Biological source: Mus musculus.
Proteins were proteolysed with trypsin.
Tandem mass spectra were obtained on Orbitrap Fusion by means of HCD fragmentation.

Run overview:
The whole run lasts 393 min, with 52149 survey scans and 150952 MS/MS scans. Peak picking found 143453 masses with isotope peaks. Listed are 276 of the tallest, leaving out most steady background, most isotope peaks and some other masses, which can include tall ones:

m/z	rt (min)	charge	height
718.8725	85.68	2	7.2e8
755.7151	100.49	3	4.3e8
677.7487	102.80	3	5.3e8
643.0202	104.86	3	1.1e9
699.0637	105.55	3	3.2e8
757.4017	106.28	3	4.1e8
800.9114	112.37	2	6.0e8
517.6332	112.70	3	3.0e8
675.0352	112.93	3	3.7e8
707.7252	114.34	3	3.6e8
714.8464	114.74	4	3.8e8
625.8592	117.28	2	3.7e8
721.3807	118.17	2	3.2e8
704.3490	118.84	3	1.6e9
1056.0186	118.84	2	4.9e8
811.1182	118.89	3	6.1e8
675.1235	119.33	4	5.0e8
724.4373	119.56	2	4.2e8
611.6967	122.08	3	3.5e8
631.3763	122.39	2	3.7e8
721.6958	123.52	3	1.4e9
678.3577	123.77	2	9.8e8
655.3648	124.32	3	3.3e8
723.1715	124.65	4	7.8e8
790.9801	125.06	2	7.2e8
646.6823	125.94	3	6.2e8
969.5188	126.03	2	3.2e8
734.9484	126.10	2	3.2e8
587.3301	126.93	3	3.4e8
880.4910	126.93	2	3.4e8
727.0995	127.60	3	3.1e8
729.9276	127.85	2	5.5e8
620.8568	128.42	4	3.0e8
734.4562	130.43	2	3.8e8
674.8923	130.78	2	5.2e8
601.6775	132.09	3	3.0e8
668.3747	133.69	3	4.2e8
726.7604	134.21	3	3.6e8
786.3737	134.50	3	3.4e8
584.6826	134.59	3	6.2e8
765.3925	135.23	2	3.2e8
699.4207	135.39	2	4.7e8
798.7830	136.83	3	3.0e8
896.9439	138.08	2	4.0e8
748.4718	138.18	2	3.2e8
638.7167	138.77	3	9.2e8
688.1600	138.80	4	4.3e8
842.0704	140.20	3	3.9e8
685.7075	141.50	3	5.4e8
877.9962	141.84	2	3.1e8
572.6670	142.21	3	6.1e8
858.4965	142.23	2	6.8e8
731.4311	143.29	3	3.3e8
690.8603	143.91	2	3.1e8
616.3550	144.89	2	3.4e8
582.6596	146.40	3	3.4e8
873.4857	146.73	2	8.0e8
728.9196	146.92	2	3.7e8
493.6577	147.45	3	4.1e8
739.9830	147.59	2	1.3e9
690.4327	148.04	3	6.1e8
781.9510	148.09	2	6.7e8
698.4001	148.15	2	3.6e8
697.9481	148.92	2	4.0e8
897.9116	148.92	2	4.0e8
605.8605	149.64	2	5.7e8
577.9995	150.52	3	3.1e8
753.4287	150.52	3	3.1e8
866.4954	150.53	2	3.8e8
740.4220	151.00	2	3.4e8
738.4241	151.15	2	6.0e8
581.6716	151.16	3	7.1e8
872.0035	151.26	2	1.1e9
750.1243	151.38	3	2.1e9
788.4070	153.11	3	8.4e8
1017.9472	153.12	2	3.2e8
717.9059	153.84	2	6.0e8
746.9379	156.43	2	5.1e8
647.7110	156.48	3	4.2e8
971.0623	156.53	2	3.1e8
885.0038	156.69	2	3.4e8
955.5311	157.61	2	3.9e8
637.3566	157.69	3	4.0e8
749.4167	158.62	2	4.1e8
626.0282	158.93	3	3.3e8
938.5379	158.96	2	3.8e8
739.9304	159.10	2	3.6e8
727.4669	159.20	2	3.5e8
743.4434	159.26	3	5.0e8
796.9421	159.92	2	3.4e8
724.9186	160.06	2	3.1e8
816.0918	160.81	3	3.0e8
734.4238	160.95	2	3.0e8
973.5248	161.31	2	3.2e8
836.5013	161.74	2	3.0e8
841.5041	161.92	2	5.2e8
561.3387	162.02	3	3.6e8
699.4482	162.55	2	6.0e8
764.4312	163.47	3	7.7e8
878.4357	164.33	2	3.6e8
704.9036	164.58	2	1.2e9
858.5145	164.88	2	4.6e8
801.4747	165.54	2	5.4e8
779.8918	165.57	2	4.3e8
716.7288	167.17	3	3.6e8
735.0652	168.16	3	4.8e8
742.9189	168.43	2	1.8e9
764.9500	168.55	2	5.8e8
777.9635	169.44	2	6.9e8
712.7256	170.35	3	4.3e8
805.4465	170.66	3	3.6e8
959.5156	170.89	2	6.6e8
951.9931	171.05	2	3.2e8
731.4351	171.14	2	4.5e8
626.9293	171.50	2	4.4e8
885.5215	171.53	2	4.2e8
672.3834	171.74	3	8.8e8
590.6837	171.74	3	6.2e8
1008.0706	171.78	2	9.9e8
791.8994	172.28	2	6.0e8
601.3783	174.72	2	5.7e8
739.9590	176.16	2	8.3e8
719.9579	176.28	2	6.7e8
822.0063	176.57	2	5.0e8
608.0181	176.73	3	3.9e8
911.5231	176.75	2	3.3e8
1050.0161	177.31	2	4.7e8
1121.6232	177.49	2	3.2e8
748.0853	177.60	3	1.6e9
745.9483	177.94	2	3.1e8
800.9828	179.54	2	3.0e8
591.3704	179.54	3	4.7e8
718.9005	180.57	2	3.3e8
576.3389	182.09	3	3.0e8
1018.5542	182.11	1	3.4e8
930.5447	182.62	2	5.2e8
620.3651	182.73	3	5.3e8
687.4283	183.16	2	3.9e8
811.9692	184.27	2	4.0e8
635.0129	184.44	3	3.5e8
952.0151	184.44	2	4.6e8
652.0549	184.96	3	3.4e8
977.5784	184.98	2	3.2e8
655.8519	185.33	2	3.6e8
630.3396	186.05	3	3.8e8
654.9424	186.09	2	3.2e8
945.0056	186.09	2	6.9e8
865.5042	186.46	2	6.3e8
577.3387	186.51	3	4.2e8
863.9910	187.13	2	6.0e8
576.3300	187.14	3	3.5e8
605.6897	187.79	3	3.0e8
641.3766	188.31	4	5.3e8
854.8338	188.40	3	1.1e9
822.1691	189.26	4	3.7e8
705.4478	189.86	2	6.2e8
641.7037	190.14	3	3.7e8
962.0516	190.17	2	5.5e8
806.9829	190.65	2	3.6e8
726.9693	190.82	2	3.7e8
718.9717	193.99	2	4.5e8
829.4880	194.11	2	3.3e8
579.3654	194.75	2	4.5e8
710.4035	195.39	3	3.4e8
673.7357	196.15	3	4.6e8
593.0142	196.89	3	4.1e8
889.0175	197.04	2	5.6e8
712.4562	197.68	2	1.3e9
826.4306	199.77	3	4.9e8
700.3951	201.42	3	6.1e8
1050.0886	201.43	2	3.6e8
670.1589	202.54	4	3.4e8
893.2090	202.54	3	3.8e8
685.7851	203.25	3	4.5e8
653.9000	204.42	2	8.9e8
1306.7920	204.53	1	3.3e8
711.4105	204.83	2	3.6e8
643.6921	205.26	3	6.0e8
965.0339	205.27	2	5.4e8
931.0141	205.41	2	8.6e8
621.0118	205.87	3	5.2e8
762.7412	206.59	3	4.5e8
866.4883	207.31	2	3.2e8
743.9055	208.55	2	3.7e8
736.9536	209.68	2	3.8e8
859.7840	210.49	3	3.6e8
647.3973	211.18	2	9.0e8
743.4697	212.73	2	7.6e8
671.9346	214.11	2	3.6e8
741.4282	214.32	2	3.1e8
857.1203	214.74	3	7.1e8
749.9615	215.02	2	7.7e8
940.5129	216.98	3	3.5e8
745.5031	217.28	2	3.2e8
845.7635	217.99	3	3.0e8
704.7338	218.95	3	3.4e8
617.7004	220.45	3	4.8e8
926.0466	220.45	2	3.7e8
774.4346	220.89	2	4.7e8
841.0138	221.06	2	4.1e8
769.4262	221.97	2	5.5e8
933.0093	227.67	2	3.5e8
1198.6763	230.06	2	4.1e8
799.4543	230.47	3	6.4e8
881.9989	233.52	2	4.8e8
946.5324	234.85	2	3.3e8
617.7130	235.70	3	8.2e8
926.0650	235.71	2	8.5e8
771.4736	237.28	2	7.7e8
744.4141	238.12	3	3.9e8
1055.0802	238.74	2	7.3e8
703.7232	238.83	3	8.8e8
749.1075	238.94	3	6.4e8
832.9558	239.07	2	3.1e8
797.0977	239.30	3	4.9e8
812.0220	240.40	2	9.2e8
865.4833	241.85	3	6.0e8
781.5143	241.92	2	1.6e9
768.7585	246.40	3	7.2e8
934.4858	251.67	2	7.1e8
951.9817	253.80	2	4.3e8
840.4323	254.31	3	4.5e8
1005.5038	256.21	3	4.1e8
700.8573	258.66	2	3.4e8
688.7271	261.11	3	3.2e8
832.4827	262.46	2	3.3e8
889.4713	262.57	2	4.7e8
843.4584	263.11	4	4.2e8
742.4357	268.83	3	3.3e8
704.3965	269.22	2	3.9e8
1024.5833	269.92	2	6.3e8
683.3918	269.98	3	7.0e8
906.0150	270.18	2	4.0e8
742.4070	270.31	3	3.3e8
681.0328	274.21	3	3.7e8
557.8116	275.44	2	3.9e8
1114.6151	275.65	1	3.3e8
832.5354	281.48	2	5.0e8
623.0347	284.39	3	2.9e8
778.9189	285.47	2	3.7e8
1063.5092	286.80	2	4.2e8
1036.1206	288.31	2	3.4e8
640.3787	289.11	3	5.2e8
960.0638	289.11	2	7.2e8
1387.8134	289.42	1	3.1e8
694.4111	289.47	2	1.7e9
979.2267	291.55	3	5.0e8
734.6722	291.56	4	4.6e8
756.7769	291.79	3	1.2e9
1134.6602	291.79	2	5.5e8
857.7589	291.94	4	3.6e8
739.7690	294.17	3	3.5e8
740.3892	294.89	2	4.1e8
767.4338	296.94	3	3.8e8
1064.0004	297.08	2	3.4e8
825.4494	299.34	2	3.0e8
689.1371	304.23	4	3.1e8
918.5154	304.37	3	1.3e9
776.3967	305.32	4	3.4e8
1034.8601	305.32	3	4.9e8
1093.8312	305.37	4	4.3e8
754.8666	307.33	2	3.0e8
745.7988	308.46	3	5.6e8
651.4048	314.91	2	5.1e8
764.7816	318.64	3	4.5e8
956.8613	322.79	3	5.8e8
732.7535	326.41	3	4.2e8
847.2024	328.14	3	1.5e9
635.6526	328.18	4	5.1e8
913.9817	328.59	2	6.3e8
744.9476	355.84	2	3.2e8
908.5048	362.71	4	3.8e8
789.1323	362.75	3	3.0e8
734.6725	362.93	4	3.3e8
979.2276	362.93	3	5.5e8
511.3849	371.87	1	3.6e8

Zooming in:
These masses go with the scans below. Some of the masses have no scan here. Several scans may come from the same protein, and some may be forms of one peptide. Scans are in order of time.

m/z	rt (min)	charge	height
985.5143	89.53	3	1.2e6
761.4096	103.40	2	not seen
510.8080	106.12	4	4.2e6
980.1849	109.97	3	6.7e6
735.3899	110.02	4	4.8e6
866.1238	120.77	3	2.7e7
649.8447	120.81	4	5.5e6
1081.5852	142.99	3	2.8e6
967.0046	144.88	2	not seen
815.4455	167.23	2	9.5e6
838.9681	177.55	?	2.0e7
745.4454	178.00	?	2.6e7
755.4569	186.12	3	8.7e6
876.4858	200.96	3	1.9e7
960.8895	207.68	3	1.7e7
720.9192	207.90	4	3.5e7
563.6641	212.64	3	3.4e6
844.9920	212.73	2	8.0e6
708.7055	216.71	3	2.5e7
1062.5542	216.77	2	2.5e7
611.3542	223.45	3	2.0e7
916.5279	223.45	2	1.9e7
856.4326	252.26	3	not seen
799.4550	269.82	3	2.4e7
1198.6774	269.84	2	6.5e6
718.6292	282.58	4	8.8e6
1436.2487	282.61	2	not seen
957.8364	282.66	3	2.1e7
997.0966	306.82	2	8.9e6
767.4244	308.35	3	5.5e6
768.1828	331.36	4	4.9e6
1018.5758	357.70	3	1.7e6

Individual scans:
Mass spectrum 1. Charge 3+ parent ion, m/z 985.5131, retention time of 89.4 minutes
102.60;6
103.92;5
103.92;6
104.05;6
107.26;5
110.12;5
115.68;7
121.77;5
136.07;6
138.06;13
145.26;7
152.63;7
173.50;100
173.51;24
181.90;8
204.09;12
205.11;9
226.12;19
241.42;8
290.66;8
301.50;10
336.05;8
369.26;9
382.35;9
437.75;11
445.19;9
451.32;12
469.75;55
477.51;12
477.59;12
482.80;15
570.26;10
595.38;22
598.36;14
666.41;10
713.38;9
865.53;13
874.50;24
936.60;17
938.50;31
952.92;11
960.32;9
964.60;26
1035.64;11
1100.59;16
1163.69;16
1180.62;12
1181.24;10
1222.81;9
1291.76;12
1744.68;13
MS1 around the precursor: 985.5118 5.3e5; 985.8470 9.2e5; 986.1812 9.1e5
Candidate sequences: {"VLRPQVTAVAQQNQGEAPEPQDM[Oxidation]K[TMTpro]": 0.90}
Ions assigned:
  104.05 imm M
  369.26 b3
  437.75 y5-CH4SO++
  451.32 y1
  469.75 y5++
  482.80 b9++
  598.36 y2
  713.38 y3
  865.53 b8
  874.50 y5-CH4SO
  936.60 a9
  938.50 y5
  964.60 b9
  1035.64 b10
  1100.59 y7-CH4SO
  1163.69 b11
  1291.76 b12

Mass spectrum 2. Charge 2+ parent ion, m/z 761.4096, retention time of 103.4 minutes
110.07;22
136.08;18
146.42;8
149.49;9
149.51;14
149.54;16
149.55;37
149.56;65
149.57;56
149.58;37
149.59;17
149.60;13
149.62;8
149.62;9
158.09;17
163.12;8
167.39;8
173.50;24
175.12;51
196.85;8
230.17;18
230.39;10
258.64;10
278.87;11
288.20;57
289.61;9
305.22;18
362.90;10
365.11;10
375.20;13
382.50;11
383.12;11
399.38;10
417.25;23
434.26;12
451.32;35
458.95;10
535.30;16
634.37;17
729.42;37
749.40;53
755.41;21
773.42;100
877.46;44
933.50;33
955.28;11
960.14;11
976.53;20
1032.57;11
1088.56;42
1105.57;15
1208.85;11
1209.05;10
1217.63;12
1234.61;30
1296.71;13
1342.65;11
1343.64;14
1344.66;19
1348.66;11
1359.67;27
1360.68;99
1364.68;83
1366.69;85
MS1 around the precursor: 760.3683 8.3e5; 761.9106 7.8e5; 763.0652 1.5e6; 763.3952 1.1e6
Candidate sequences: {"[TMTpro]-ETVDQVEELR": 0.99}
Ions assigned:
  158.09 y1-NH3
  175.12 y1
  288.20 y2
  305.22 tag ion
  417.25 y3
  434.26 b1
  535.30 b2
  634.37 b3
  749.40 b4
  755.41 y6-H2O
  773.42 y6
  877.46 b5
  976.53 b6
  1088.56 y9
  1105.57 b7
  1234.61 b8

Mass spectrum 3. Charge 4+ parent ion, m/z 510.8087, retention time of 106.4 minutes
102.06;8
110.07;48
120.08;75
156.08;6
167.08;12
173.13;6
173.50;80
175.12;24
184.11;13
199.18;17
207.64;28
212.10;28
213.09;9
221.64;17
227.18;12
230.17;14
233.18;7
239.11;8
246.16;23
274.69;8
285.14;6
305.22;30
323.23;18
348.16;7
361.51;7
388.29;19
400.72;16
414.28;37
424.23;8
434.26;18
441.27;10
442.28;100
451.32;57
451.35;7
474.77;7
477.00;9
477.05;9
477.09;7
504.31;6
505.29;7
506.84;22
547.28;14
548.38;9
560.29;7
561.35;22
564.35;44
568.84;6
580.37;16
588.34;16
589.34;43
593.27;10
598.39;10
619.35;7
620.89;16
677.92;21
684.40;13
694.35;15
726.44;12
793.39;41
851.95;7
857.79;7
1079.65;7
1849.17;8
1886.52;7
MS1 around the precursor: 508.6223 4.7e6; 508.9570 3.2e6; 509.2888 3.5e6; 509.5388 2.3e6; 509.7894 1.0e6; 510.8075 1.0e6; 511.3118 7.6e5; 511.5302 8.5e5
Candidate sequences: {"[TMTpro]-HFPNIDK[TMTpro]EK[TMTpro]": 0.99}
Ions assigned:
  102.06 imm E
  110.07 imm H
  120.08 imm F
  184.11 int PN-CO
  212.10 int PN
  221.64 b1++
  305.22 tag ion
  400.72 b4++
  414.28 a1
  442.28 b1
  451.32 y1
  506.84 y3++
  561.35 a2
  564.35 y4++
  580.37 y2
  589.34 b2
  620.89 y5++
  677.92 y6++
  726.44 y7++

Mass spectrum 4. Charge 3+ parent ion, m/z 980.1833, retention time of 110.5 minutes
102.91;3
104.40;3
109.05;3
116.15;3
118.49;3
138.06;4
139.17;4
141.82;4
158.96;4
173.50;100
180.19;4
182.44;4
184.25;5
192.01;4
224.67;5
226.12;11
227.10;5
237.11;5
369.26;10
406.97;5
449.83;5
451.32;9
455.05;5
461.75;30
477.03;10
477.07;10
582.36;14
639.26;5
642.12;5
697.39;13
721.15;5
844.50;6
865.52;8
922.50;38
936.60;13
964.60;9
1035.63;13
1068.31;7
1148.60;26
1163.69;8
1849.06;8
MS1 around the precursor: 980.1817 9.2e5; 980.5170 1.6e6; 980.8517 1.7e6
Relative to scan 1, the neutral mass is about 15.99 Da lighter. Recurring here: scan 1's b3, b8, b9, b10, b11 and y1. Shifted by that mass, divided by the ion's charge: scan 1's y2 to 582.36, y3 to 697.39, y5 to 922.50, y5++ to 461.75.
Candidate sequences: {"VLRPQVTAVAQQNQGEAPEPQDMK[TMTpro]": 0.90}
Ions assigned:
  226.12 int PQ
  227.10 int PE
  369.26 b3
  451.32 y1
  461.75 y5++
  582.36 y2
  697.39 y3
  865.52 b8
  922.50 y5
  936.60 a9
  964.60 b9
  1035.63 b10
  1148.60 y7
  1163.69 b11

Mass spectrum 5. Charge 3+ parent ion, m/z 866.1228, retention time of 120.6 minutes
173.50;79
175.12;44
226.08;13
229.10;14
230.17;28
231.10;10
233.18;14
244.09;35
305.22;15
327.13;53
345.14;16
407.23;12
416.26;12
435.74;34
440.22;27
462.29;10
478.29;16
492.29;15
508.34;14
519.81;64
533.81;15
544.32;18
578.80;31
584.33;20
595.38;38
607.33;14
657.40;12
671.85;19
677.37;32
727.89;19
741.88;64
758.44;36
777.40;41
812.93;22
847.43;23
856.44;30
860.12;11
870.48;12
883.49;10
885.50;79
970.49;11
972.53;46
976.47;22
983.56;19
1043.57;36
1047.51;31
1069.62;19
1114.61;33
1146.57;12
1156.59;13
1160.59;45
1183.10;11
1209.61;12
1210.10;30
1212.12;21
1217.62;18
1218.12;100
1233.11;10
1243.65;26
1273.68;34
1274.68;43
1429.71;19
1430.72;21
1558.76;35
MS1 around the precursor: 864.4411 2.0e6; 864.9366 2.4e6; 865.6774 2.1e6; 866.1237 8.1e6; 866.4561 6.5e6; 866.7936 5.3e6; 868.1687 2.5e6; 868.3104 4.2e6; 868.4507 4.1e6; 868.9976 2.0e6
Candidate sequences: {"[TMTpro]-GK[TMTpro]EDEGEEAASPMLQIQR": 0.99}
Ions assigned:
  175.12 y1
  305.22 tag ion
  416.26 y3
  462.29 b3++
  519.81 b4++
  544.32 y4
  584.33 b5++
  657.40 y5
  677.37 b7++
  741.88 b8++
  777.40 b9++
  812.93 b10++
  847.43 b11-H2O++
  856.44 b11++
  860.12 prec-H2O+++
  885.50 y7
  970.49 b13++
  972.53 y8
  1043.57 y9
  1114.61 y10
  1243.65 y11
  1429.71 y13
  1430.72 y13 M+1
  1558.76 y14
Looks chimeric with: [TMTpro]-AHSVNGITEEANPTIYSGK[TMTpro], 3+, precursor 866.13. Ions: y2 508.34, y3 595.38, y4 758.44, b6 870.48, b7 983.56, y7 1069.62

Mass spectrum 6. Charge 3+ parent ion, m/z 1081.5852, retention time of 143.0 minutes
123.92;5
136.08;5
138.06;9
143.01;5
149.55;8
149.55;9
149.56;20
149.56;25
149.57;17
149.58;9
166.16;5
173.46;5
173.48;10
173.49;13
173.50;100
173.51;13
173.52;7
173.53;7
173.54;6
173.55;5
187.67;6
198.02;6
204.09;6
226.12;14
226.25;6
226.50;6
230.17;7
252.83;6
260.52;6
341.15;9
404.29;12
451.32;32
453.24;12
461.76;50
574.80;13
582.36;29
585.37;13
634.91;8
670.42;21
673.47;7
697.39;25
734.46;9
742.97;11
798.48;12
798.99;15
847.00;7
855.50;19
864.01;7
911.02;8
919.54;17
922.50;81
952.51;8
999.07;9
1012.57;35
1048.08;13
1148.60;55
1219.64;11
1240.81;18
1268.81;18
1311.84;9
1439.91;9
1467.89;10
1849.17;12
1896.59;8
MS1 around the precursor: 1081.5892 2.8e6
Relative to scan 4, the neutral mass is about 304.21 Da heavier. Recurring here: scan 4's y1, y2, y3, y5, y5++ and y7. Moved by the same mass: scan 4's b3 to 673.47, b9 to 1268.81, b11 to 1467.89.
Candidate sequences: {"[TMTpro]-VLRPQVTAVAQQNQGEAPEPQDMK[TMTpro]": 0.99}
Ions assigned:
  226.12 int PQ
  341.15 int PQD
  404.29 b1
  451.32 y1
  453.24 y5-NH3++
  461.76 y5++
  574.80 y7++
  582.36 y2
  585.37 b8++
  634.91 b9++
  670.42 b10++
  673.47 b3
  697.39 y3
  734.46 b11++
  798.48 b12++
  798.99 b12++ M+1
  847.00 b13-NH3++
  855.50 b13++
  911.02 b14-NH3++
  919.54 b14++
  922.50 y5
  1012.57 b16++
  1048.08 b17++
  1148.60 y7
  1219.64 y8
  1240.81 a9
  1268.81 b9
  1439.91 a11
  1467.89 b11

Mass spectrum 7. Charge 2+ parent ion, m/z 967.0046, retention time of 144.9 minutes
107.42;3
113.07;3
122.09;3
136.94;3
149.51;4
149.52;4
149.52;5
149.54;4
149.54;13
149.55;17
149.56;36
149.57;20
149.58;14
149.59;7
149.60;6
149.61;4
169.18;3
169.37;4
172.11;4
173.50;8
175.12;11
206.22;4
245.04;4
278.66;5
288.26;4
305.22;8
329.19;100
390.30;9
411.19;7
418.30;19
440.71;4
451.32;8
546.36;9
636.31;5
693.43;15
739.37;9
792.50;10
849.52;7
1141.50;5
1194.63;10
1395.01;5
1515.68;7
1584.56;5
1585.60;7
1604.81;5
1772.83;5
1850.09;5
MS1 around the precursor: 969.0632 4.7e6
Candidate sequences: {"[TMTpro]-IQFVGAC[Carbamidomethyl]NPPTDPGR": 0.99}
Ions assigned:
  175.12 y1
  305.22 tag ion
  329.19 y3
  390.30 a1
  411.19 int PPTD
  418.30 b1
  546.36 b2
  693.43 b3
  739.37 y7
  792.50 b4
  849.52 b5
  1141.50 y11
  1194.63 b8
  1515.68 y14
  1604.81 b12

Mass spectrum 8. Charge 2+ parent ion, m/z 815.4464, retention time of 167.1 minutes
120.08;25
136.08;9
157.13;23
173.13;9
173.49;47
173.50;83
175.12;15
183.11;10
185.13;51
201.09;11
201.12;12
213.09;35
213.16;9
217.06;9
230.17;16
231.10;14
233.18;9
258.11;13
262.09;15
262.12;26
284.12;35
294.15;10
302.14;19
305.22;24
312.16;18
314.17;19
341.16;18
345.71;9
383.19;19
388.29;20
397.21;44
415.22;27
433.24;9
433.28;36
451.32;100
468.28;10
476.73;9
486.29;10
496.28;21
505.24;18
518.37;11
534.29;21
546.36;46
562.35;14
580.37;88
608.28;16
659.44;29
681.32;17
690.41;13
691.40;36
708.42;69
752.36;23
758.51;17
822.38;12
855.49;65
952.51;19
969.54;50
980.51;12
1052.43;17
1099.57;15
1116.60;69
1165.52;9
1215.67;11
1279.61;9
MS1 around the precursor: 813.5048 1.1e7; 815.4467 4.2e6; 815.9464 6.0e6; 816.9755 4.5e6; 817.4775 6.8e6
Candidate sequences: {"LAETVFNFQEK[TMTpro]": 0.99}
Ions assigned:
  120.08 imm F
  157.13 a2
  173.13 int TV-CO
  183.11 int TV-H2O
  185.13 b2
  201.09 int AE
  201.12 int TV
  213.09 int ET-H2O
  231.10 int ET
  258.11 int QE
  262.12 int FN
  284.12 int AET-H2O
  302.14 int AET
  305.22 tag ion
  314.17 b3
  397.21 b4-H2O
  415.22 b4
  451.32 y1
  496.28 b5-H2O
  562.35 y2-H2O
  580.37 y2
  690.41 y3-H2O
  691.40 y3-NH3
  708.42 y3
  855.49 y4
  952.51 y5-NH3
  969.54 y5
  1099.57 y6-NH3
  1116.60 y6
  1215.67 y7

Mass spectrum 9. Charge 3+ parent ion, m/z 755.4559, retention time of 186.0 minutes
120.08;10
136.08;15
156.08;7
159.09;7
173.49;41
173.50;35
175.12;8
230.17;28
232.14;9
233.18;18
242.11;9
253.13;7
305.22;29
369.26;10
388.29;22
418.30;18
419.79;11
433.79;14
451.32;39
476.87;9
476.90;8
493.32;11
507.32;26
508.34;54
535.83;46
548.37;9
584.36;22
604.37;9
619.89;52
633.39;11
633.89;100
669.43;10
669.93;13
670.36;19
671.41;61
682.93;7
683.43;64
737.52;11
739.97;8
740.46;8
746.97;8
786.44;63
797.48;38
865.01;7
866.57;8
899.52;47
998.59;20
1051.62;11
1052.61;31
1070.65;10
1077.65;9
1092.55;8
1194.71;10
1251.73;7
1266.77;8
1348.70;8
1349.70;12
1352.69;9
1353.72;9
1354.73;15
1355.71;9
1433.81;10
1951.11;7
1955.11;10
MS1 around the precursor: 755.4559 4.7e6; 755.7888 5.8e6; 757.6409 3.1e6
Candidate sequences: {"[TMTpro]-K[TMTpro]EFGPVVIDYGK[TMTpro]": 0.99}
Ions assigned:
  120.08 imm F
  136.08 imm Y
  305.22 tag ion
  369.26 b1++
  433.79 b2++
  451.32 y1
  507.32 b3++
  508.34 y2
  535.83 b4++
  584.36 b5++
  633.89 b6++
  671.41 y3
  683.43 b7++
  737.52 b1
  739.97 b8++
  786.44 y4
  797.48 b9++
  866.57 b2
  899.52 y5
  998.59 y6
  1070.65 b4
  1194.71 y8
  1251.73 y9
  1266.77 b6

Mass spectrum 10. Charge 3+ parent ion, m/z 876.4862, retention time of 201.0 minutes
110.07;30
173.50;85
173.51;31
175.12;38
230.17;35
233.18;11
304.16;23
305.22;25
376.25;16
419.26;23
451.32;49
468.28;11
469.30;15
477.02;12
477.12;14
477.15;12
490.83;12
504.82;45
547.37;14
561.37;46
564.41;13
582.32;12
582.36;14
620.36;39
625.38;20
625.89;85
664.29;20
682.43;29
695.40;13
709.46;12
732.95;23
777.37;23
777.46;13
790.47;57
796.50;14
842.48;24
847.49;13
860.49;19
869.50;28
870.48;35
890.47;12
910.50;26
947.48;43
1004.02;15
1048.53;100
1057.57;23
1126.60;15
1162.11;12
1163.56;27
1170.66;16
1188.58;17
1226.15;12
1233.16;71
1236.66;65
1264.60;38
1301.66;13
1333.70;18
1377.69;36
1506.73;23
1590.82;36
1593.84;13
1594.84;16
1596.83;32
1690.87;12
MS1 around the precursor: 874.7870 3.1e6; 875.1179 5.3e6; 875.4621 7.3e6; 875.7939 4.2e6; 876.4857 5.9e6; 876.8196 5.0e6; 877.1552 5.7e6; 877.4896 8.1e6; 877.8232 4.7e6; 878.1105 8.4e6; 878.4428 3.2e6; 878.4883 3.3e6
Candidate sequences: {"[TMTpro]-AK[TMTpro]EALELTDTGLLSGSEER": 0.99}
Ions assigned:
  175.12 y1
  304.16 y2
  305.22 tag ion
  376.25 b1
  469.30 b3++
  504.82 b4++
  561.37 b5++
  625.89 b6++
  664.29 y6
  682.43 b7++
  732.95 b8++
  777.37 y7
  790.47 b9++
  860.49 b11-H2O++
  869.50 b11++
  870.48 prec-H2O+++
  890.47 y8
  947.48 y9
  1048.53 y10
  1126.60 y18++
  1163.56 y11
  1264.60 y12
  1377.69 y13
  1506.73 y14
  1690.87 y16

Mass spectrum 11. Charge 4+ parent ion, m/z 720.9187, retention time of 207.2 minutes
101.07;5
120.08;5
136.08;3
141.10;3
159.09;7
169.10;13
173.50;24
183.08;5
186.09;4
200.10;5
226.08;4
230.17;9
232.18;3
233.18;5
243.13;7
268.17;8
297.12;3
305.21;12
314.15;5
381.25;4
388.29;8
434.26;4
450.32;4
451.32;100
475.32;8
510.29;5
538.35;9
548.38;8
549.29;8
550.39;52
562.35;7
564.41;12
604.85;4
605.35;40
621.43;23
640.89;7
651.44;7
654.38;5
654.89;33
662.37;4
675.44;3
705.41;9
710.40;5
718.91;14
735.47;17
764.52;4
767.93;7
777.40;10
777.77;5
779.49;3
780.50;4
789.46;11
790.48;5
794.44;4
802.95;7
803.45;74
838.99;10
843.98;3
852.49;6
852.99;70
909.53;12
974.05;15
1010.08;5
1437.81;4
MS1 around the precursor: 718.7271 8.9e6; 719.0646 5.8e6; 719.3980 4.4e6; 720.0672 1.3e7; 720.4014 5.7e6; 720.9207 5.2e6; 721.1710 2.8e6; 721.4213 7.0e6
Candidate sequences: {"[TMTpro]-EDLDK[TMTpro]VEPAVIEAQNAVK[TMTpro]": 0.99}
Ions assigned:
  101.07 imm Q
  141.10 int PA-CO
  169.10 int PA
  186.09 int NA
  200.10 int AQ
  243.13 int IE
  268.17 int PAV
  305.21 tag ion
  314.15 int AQN
  381.25 int PAVI
  434.26 b1
  451.32 y1
  510.29 int PAVIE
  549.29 b2
  550.39 y2
  605.35 b5++
  621.43 y3
  654.89 b6++
  662.37 b3
  710.40 b7-H2O++
  735.47 y4
  767.93 b8++
  777.40 b4
  794.44 b9-H2O++
  803.45 b9++
  843.98 b10-H2O++
  852.99 b10++
  909.53 b11++
  974.05 b12++
  1437.81 b7

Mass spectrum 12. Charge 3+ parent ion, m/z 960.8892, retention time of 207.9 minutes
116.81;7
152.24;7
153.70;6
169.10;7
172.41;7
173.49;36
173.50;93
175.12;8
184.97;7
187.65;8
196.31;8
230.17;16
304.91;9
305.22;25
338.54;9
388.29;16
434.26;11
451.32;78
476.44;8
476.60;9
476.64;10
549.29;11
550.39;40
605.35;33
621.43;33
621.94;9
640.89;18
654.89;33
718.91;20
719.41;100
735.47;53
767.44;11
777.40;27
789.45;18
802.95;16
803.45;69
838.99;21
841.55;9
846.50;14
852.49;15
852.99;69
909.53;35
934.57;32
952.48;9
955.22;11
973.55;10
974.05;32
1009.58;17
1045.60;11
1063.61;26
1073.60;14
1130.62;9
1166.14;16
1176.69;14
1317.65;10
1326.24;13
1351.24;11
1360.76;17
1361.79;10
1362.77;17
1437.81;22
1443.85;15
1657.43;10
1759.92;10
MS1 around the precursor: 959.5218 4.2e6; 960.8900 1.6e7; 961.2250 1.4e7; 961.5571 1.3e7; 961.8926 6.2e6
Same neutral mass as scan 11, in a different charge state. Recurring here: scan 11's b9++, b10++, b11++, b12++, y1, y2, y3 and y4.
Candidate sequences: {"[TMTpro]-EDLDK[TMTpro]VEPAVIEAQNAVK[TMTpro]": 0.99}
Ions assigned:
  169.10 int PA
  305.22 tag ion
  434.26 b1
  451.32 y1
  549.29 b2
  550.39 y2
  605.35 b5++
  621.43 y3
  654.89 b6++
  719.41 b7++
  735.47 y4
  777.40 b4
  803.45 b9++
  846.50 y5-NH3
  852.99 b10++
  909.53 b11++
  934.57 y6
  955.22 prec-NH3+++
  974.05 b12++
  1009.58 b13++
  1045.60 y7-H2O
  1063.61 y7
  1073.60 b14++
  1130.62 b15++
  1166.14 b16++
  1176.69 y8
  1437.81 b7
  1443.85 y11

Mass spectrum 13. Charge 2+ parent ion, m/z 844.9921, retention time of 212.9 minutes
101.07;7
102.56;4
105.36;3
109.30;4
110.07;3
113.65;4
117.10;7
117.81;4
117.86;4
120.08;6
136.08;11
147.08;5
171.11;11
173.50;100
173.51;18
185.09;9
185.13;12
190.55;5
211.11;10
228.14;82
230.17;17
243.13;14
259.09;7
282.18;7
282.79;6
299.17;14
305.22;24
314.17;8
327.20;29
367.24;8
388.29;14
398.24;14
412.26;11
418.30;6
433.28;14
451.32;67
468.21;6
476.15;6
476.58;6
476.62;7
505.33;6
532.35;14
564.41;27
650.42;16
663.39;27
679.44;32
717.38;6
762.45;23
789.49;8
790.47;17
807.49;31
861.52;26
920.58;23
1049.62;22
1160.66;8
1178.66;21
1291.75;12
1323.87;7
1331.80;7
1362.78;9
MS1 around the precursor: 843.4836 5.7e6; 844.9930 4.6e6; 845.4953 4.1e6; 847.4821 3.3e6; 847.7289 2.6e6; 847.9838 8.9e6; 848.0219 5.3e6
Candidate sequences: {"VQVALEELQDLK[TMTpro]": 0.99}
Ions assigned:
  101.07 imm Q
  171.11 int VA
  185.13 int AL
  211.11 b2-NH3
  228.14 b2
  243.13 int LE
  259.09 int EE
  299.17 int QVA
  305.22 tag ion
  314.17 int ALE
  327.20 b3
  398.24 b4
  412.26 int QVAL
  451.32 y1
  564.41 y2
  679.44 y3
  789.49 y4-H2O
  790.47 y4-NH3
  807.49 y4
  920.58 y5
  1049.62 y6
  1160.66 y7-H2O
  1178.66 y7
  1291.75 y8
  1362.78 y9

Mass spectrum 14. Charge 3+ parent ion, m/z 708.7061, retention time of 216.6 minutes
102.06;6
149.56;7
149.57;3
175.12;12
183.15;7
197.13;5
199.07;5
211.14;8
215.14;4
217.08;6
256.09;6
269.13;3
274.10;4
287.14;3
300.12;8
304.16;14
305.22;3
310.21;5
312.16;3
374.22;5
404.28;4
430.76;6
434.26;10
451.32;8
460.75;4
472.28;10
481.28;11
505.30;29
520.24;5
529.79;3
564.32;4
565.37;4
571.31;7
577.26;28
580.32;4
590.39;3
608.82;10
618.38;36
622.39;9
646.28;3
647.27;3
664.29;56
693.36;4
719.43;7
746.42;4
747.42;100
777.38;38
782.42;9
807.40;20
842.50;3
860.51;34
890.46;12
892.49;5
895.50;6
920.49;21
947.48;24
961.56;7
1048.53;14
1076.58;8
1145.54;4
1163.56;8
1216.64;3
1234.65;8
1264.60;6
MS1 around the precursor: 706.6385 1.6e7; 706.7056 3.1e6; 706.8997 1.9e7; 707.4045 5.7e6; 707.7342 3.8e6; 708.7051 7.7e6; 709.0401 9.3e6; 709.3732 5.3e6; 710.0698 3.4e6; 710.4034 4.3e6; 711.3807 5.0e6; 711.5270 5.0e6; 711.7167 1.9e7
Compared with scan 10, this peptide measures about 503.34 Da lighter. The peaks in common include that scan's y2, y6, y7, y8, y9, y10, y11 and y12.
Candidate sequences: {"[TMTpro]-EALELTDTGLLSGSEER": 0.99}
Ions assigned:
  102.06 imm E
  175.12 y1
  197.13 int LT-H2O
  199.07 int TD-H2O
  215.14 int LT
  217.08 int TD
  256.09 int DTG-H2O
  274.10 int DTG
  287.14 y2-NH3
  304.16 y2
  305.22 tag ion
  434.26 b1
  505.30 b2
  520.24 y4
  577.26 y5
  590.39 a3
  618.38 b3
  646.28 y6-H2O
  647.27 y6-NH3
  664.29 y6
  719.43 a4
  747.42 b4
  777.38 y7
  842.50 b5-H2O
  860.51 b5
  890.46 y8
  947.48 y9
  961.56 b6
  1048.53 y10
  1076.58 b7
  1145.54 y11-H2O
  1163.56 y11
  1216.64 b9-H2O
  1234.65 b9
  1264.60 y12

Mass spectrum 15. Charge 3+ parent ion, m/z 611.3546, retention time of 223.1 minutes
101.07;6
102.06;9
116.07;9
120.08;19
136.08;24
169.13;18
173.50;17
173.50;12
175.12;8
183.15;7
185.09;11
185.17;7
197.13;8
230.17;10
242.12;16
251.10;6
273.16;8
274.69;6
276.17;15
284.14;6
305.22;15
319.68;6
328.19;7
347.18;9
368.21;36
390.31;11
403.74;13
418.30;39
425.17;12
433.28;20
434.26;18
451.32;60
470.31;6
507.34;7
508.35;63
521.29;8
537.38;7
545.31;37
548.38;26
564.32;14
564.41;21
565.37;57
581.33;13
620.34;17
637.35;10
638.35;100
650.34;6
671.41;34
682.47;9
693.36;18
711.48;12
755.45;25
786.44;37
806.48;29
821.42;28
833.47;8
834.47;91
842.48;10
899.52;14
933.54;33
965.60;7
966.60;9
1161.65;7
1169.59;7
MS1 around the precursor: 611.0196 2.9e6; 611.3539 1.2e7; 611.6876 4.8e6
Compared with scan 9, this peptide measures about 432.30 Da lighter. The peaks in common include scan 9's y1, y2, y3, y4 and y5. Shifted by that mass: that scan's b2 to 434.26 (b1 here), b4 to 638.35 (b3 here), b6 to 834.47 (b5 here).
Candidate sequences: {"[TMTpro]-EFGPVVIDYGK[TMTpro]": 0.99}
Ions assigned:
  102.06 imm E
  120.08 imm F
  136.08 imm Y
  169.13 int PV-CO
  197.13 int PV
  305.22 tag ion
  328.19 int VID
  434.26 b1
  451.32 y1
  508.35 y2
  581.33 b2
  620.34 b3-H2O
  638.35 b3
  671.41 y3
  786.44 y4
  806.48 a5
  834.47 b5
  899.52 y5
  933.54 b6
  1161.65 b8
Looks chimeric with: [TMTpro]-TDESQPWVLPVVR, 3+, precursor 610.68. Ions: y1 175.12, y4 470.31, b2 521.29, b3 650.34, y6 682.47, y8 965.60

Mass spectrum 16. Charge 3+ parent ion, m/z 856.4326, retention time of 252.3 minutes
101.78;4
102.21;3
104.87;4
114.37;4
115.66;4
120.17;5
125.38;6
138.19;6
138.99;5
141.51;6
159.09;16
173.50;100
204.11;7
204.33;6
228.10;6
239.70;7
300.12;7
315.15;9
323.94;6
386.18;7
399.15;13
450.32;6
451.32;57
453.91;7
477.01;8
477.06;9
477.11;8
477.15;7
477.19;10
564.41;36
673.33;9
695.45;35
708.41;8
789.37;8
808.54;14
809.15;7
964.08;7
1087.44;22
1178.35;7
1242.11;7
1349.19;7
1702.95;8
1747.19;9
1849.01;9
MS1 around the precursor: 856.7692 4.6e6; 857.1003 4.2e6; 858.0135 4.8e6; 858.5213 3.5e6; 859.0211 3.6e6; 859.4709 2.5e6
Candidate sequences: {"WQASSLPADDLC[Carbamidomethyl]TENAIMLK[TMTpro]": 0.90}
Ions assigned:
  159.09 imm W
  315.15 b2
  386.18 b3
  399.15 int PADD
  451.32 y1
  564.41 y2
  673.33 b6
  695.45 y3
  808.54 y4

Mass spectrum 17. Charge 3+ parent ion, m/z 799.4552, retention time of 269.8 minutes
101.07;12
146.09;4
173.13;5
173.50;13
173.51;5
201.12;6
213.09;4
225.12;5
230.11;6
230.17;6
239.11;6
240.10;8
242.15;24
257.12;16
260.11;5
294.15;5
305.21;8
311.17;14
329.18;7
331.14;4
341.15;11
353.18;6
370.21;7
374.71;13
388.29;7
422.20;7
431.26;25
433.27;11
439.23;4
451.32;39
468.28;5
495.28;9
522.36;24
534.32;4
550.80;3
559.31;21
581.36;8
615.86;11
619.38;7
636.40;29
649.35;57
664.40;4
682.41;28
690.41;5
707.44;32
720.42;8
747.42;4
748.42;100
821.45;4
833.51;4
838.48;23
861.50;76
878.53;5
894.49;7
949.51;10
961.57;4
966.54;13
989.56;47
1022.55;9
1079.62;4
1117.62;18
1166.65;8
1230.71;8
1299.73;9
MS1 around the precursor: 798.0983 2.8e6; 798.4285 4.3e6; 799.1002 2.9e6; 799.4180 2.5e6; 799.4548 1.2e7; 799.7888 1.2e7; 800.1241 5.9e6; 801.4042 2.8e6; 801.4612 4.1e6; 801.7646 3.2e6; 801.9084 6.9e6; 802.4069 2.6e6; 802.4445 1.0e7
Candidate sequences: {"[TMTpro]-QTDVLQQLSIQMANAK[TMTpro]": 0.99}
Ions assigned:
  101.07 imm Q
  173.13 int LS-CO
  201.12 int LS
  242.15 int LQ
  257.12 int QQ
  260.11 int QM
  305.21 tag ion
  311.17 int QLS-H2O
  329.18 int QLS
  331.14 int QMA
  370.21 int LQQ
  433.27 b1
  451.32 y1
  522.36 y2
  534.32 b2
  619.38 y3-NH3
  636.40 y3
  649.35 b3
  690.41 y4-NH3
  707.44 y4
  720.42 a4
  748.42 b4
  821.45 y5-NH3
  833.51 a5
  838.48 y5
  861.50 b5
  949.51 y6-NH3
  961.57 a6
  966.54 y6
  989.56 b6
  1079.62 y7
  1117.62 b7
  1166.65 y8
  1230.71 b8
  1299.73 b9-H2O

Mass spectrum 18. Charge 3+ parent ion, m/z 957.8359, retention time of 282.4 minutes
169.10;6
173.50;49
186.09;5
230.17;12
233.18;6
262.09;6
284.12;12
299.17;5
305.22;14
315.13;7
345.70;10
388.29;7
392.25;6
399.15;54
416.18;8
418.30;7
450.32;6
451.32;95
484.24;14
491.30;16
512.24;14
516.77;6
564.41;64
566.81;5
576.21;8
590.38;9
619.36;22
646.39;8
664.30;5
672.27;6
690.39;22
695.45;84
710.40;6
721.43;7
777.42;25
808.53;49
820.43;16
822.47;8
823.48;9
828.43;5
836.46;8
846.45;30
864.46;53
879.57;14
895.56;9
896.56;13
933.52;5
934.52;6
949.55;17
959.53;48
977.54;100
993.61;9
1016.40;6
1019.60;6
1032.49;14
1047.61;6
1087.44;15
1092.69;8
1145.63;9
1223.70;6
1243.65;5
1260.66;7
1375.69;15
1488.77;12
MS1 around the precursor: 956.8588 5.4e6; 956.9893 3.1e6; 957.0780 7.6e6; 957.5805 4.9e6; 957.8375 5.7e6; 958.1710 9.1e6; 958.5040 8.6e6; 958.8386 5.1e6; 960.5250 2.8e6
Compared with scan 16, the neutral mass is about 304.21 Da heavier. Shared peaks include scan 16's y1, y2, y3 and y4. Moved by the same mass: scan 16's b2 to 619.36, b3 to 690.39, b6 to 977.54.
Candidate sequences: {"[TMTpro]-WQASSLPADDLC[Carbamidomethyl]TENAIMLK[TMTpro]": 0.99}
Ions assigned:
  169.10 int PA
  186.09 int NA
  262.09 int C[Carbamidomethyl]T
  284.12 int PAD
  299.17 int NAI
  305.22 tag ion
  315.13 int ENA
  399.15 int PADD
  416.18 int TENA
  451.32 y1
  491.30 b1
  512.24 int PADDL
  564.41 y2
  619.36 b2
  672.27 int PADDLC[Carbamidomethyl]
  690.39 b3
  695.45 y3
  777.42 b4
  808.53 y4
  836.46 a5
  846.45 b5-H2O
  864.46 b5
  879.57 y5
  949.55 a6
  959.53 b6-H2O
  977.54 b6
  993.61 y6
  1145.63 b8
  1223.70 y8
  1260.66 b9
  1375.69 b10
  1488.77 b11

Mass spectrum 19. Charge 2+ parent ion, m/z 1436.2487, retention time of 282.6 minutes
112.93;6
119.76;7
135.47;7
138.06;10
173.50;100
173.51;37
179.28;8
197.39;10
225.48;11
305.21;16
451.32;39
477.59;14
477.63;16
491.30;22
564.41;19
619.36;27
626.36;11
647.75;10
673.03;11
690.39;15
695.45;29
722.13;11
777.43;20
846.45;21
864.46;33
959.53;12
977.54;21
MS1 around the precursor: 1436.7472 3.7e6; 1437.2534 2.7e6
Same neutral mass as scan 18, at another charge and at about the same time. Shared peaks include that scan's b2, b3, b4, b5, b6, y1, y2 and y3.
Candidate sequences: {"[TMTpro]-WQASSLPADDLC[Carbamidomethyl]TENAIMLK[TMTpro]": 0.90}
Ions assigned:
  305.21 tag ion
  451.32 y1
  491.30 b1
  564.41 y2
  619.36 b2
  690.39 b3
  695.45 y3
  777.43 b4
  846.45 b5-H2O
  864.46 b5
  959.53 b6-H2O
  977.54 b6

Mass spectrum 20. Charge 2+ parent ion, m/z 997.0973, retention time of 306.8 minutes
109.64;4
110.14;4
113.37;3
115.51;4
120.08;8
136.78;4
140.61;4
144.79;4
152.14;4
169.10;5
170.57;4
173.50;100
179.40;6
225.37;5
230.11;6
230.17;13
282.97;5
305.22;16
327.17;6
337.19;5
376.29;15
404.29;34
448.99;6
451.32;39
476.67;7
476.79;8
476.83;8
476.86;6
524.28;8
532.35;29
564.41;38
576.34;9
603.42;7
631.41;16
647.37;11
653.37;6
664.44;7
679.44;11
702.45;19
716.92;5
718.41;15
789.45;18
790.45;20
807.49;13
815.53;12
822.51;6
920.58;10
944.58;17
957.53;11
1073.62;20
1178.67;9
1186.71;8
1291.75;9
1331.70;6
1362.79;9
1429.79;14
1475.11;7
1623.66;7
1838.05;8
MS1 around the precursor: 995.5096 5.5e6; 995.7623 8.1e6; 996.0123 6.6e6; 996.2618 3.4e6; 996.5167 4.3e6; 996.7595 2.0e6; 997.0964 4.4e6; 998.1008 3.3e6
Relative to scan 13, the neutral mass is about 304.21 Da heavier. Recurring here: scan 13's y1, y2, y3, y4, y5, y7, y8 and y9. Shifted by that mass: that scan's b2 to 532.35, b3 to 631.41, b4 to 702.45.
Candidate sequences: {"[TMTpro]-VQVALEELQDLK[TMTpro]": 0.99}
Ions assigned:
  305.22 tag ion
  376.29 a1
  404.29 b1
  451.32 y1
  532.35 b2
  564.41 y2
  603.42 a3
  631.41 b3
  679.44 y3
  702.45 b4
  807.49 y4
  815.53 b5
  920.58 y5
  944.58 b6
  1073.62 b7
  1178.67 y7
  1186.71 b8
  1291.75 y8
  1362.79 y9
  1429.79 b10

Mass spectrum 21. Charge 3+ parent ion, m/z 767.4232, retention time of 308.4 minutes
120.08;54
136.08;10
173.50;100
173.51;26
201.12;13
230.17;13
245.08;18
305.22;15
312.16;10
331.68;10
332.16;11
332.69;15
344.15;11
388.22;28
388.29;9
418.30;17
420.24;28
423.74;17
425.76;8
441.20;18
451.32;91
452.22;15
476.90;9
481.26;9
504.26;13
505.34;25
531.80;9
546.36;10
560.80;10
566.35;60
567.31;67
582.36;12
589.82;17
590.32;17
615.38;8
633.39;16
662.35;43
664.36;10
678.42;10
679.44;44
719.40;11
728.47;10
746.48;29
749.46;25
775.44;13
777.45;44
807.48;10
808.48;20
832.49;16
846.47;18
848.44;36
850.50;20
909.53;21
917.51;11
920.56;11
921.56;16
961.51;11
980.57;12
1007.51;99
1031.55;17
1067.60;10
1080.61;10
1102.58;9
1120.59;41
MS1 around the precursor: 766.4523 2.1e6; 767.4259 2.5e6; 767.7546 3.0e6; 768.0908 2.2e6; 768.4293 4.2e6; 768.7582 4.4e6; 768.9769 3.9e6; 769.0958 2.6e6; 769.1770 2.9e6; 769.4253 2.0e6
Candidate sequences: {"[TMTpro]-DFPLN[Deamidated]DLLSATELDK[TMTpro]": 0.95}
Ions assigned:
  120.08 imm F
  201.12 int LS
  305.22 tag ion
  344.15 int LN[Deamidated]D
  420.24 b1
  441.20 int PLN[Deamidated]D
  451.32 y1
  566.35 y2
  567.31 b2
  664.36 b3
  679.44 y3
  749.46 a4
  777.45 b4
  808.48 y4
  909.53 y5
  980.57 y6
  1007.51 b6
  1067.60 y7
  1102.58 b7-H2O
  1120.59 b7

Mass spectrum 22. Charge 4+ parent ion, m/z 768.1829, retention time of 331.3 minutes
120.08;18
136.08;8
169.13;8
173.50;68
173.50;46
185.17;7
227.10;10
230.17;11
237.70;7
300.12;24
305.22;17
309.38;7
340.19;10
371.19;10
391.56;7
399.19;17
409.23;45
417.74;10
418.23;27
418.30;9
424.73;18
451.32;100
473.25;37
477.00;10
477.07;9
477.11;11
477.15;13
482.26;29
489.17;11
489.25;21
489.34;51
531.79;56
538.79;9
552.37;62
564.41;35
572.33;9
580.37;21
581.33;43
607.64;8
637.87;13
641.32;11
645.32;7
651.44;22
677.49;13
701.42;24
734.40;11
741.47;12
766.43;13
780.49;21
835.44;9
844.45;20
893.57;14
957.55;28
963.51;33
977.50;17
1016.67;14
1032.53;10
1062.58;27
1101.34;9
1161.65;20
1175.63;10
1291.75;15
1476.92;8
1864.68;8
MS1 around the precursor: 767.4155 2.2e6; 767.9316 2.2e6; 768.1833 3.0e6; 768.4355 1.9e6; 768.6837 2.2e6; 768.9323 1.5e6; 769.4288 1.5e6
Candidate sequences: {"[TMTpro]-ALPDM[Oxidation]EVVGLNFSSATTPELLLK[TMTpro]": 0.90}
Ions assigned:
  120.08 imm F
  305.22 tag ion
  340.19 int PEL
  371.19 int ATTP
  451.32 y1
  489.17 int PDM[Oxidation]E
  489.34 b2
  564.41 y2
  677.49 y3
  701.42 b4
  977.50 b6
  1016.67 y6
  1175.63 b8

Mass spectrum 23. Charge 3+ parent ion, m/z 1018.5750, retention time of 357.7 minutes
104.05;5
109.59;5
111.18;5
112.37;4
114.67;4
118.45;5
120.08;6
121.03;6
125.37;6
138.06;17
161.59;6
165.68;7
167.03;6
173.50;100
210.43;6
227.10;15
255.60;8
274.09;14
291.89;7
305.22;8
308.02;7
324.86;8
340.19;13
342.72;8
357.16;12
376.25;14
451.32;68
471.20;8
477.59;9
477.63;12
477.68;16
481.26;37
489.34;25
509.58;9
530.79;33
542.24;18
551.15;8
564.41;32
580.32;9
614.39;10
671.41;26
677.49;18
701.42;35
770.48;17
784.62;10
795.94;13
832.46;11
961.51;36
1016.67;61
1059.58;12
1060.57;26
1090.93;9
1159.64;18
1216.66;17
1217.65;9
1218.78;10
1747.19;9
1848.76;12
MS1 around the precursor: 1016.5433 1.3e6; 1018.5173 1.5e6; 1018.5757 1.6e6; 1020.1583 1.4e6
Relative to scan 22, the neutral mass is about 16.00 Da lighter. The peaks in common include scan 22's b2, b4, y1, y2, y3 and y6. Moved by the same mass: scan 22's b6 to 961.51, b8 to 1159.64.
Candidate sequences: {"[TMTpro]-ALPDMEVVGLNFSSATTPELLLK[TMTpro]": 0.99}
Ions assigned:
  104.05 imm M
  120.08 imm F
  227.10 int PE
  305.22 tag ion
  340.19 int PEL
  376.25 b1
  451.32 y1
  489.34 b2
  564.41 y2
  677.49 y3
  701.42 b4
  832.46 b5
  961.51 b6
  1016.67 y6
  1060.57 b7
  1159.64 b8
  1216.66 b9
  1218.78 y8

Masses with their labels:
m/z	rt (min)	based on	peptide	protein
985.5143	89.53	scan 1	VLRPQVTAVAQQNQGEAPEPQDM[Oxidation]K[TMTpro]	Dync1h1
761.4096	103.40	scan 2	[TMTpro]-ETVDQVEELR	Dync1h1
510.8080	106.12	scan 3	[TMTpro]-HFPNIDK[TMTpro]EK[TMTpro]	Dync1h1
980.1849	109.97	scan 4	VLRPQVTAVAQQNQGEAPEPQDMK[TMTpro]	Dync1h1
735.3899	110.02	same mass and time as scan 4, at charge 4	VLRPQVTAVAQQNQGEAPEPQDMK[TMTpro]	Dync1h1
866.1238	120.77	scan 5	[TMTpro]-GK[TMTpro]EDEGEEAASPMLQIQR	Dync1h1
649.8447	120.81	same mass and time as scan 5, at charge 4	[TMTpro]-GK[TMTpro]EDEGEEAASPMLQIQR	Dync1h1
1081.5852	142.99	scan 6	[TMTpro]-VLRPQVTAVAQQNQGEAPEPQDMK[TMTpro]	Dync1h1
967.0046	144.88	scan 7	[TMTpro]-IQFVGAC[Carbamidomethyl]NPPTDPGR	Dync1h1
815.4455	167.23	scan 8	LAETVFNFQEK[TMTpro]	Dync1h1
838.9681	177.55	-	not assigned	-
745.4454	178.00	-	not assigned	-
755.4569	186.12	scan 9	[TMTpro]-K[TMTpro]EFGPVVIDYGK[TMTpro]	Dync1h1
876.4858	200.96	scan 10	[TMTpro]-AK[TMTpro]EALELTDTGLLSGSEER	Dync1h1
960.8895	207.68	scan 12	[TMTpro]-EDLDK[TMTpro]VEPAVIEAQNAVK[TMTpro]	Dync1h1
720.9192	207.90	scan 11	[TMTpro]-EDLDK[TMTpro]VEPAVIEAQNAVK[TMTpro]	Dync1h1
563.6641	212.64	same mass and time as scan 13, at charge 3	VQVALEELQDLK[TMTpro]	Dync1h1
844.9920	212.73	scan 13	VQVALEELQDLK[TMTpro]	Dync1h1
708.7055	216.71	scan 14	[TMTpro]-EALELTDTGLLSGSEER	Dync1h1
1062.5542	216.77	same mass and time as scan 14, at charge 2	[TMTpro]-EALELTDTGLLSGSEER	Dync1h1
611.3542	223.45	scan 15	[TMTpro]-EFGPVVIDYGK[TMTpro]	Dync1h1
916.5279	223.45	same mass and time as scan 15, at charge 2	[TMTpro]-EFGPVVIDYGK[TMTpro]	Dync1h1
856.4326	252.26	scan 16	WQASSLPADDLC[Carbamidomethyl]TENAIMLK[TMTpro]	Dync1h1
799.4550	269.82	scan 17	[TMTpro]-QTDVLQQLSIQMANAK[TMTpro]	Dync1h1
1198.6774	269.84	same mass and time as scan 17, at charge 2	[TMTpro]-QTDVLQQLSIQMANAK[TMTpro]	Dync1h1
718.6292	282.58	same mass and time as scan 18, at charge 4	[TMTpro]-WQASSLPADDLC[Carbamidomethyl]TENAIMLK[TMTpro]	Dync1h1
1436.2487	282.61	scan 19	[TMTpro]-WQASSLPADDLC[Carbamidomethyl]TENAIMLK[TMTpro]	Dync1h1
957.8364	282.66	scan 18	[TMTpro]-WQASSLPADDLC[Carbamidomethyl]TENAIMLK[TMTpro]	Dync1h1
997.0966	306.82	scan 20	[TMTpro]-VQVALEELQDLK[TMTpro]	Dync1h1
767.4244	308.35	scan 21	[TMTpro]-DFPLN[Deamidated]DLLSATELDK[TMTpro]	Dync1h1
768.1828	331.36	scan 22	[TMTpro]-ALPDM[Oxidation]EVVGLNFSSATTPELLLK[TMTpro]	Dync1h1
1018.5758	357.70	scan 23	[TMTpro]-ALPDMEVVGLNFSSATTPELLLK[TMTpro]	Dync1h1

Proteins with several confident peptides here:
- Scans 1, 2, 3, 4, 5, 6, 7, 8, 9, 10, 11, 12, 13, 14, 15, 16, 17, 18, 19, 20, 21, 22 and 23: 16 peptides of Cytoplasmic dynein 1 heavy chain 1 (Dync1h1, Q9JHU4). These scans cover residues 336-350, 481-504, 834-844, 1098-1109, 1298-1328, 1848-1863, 2398-2415, 2609-2631, 2704-2718, 2855-2863, 3208-3217, 3278-3295 and 3560-3579 of its 4644 residues.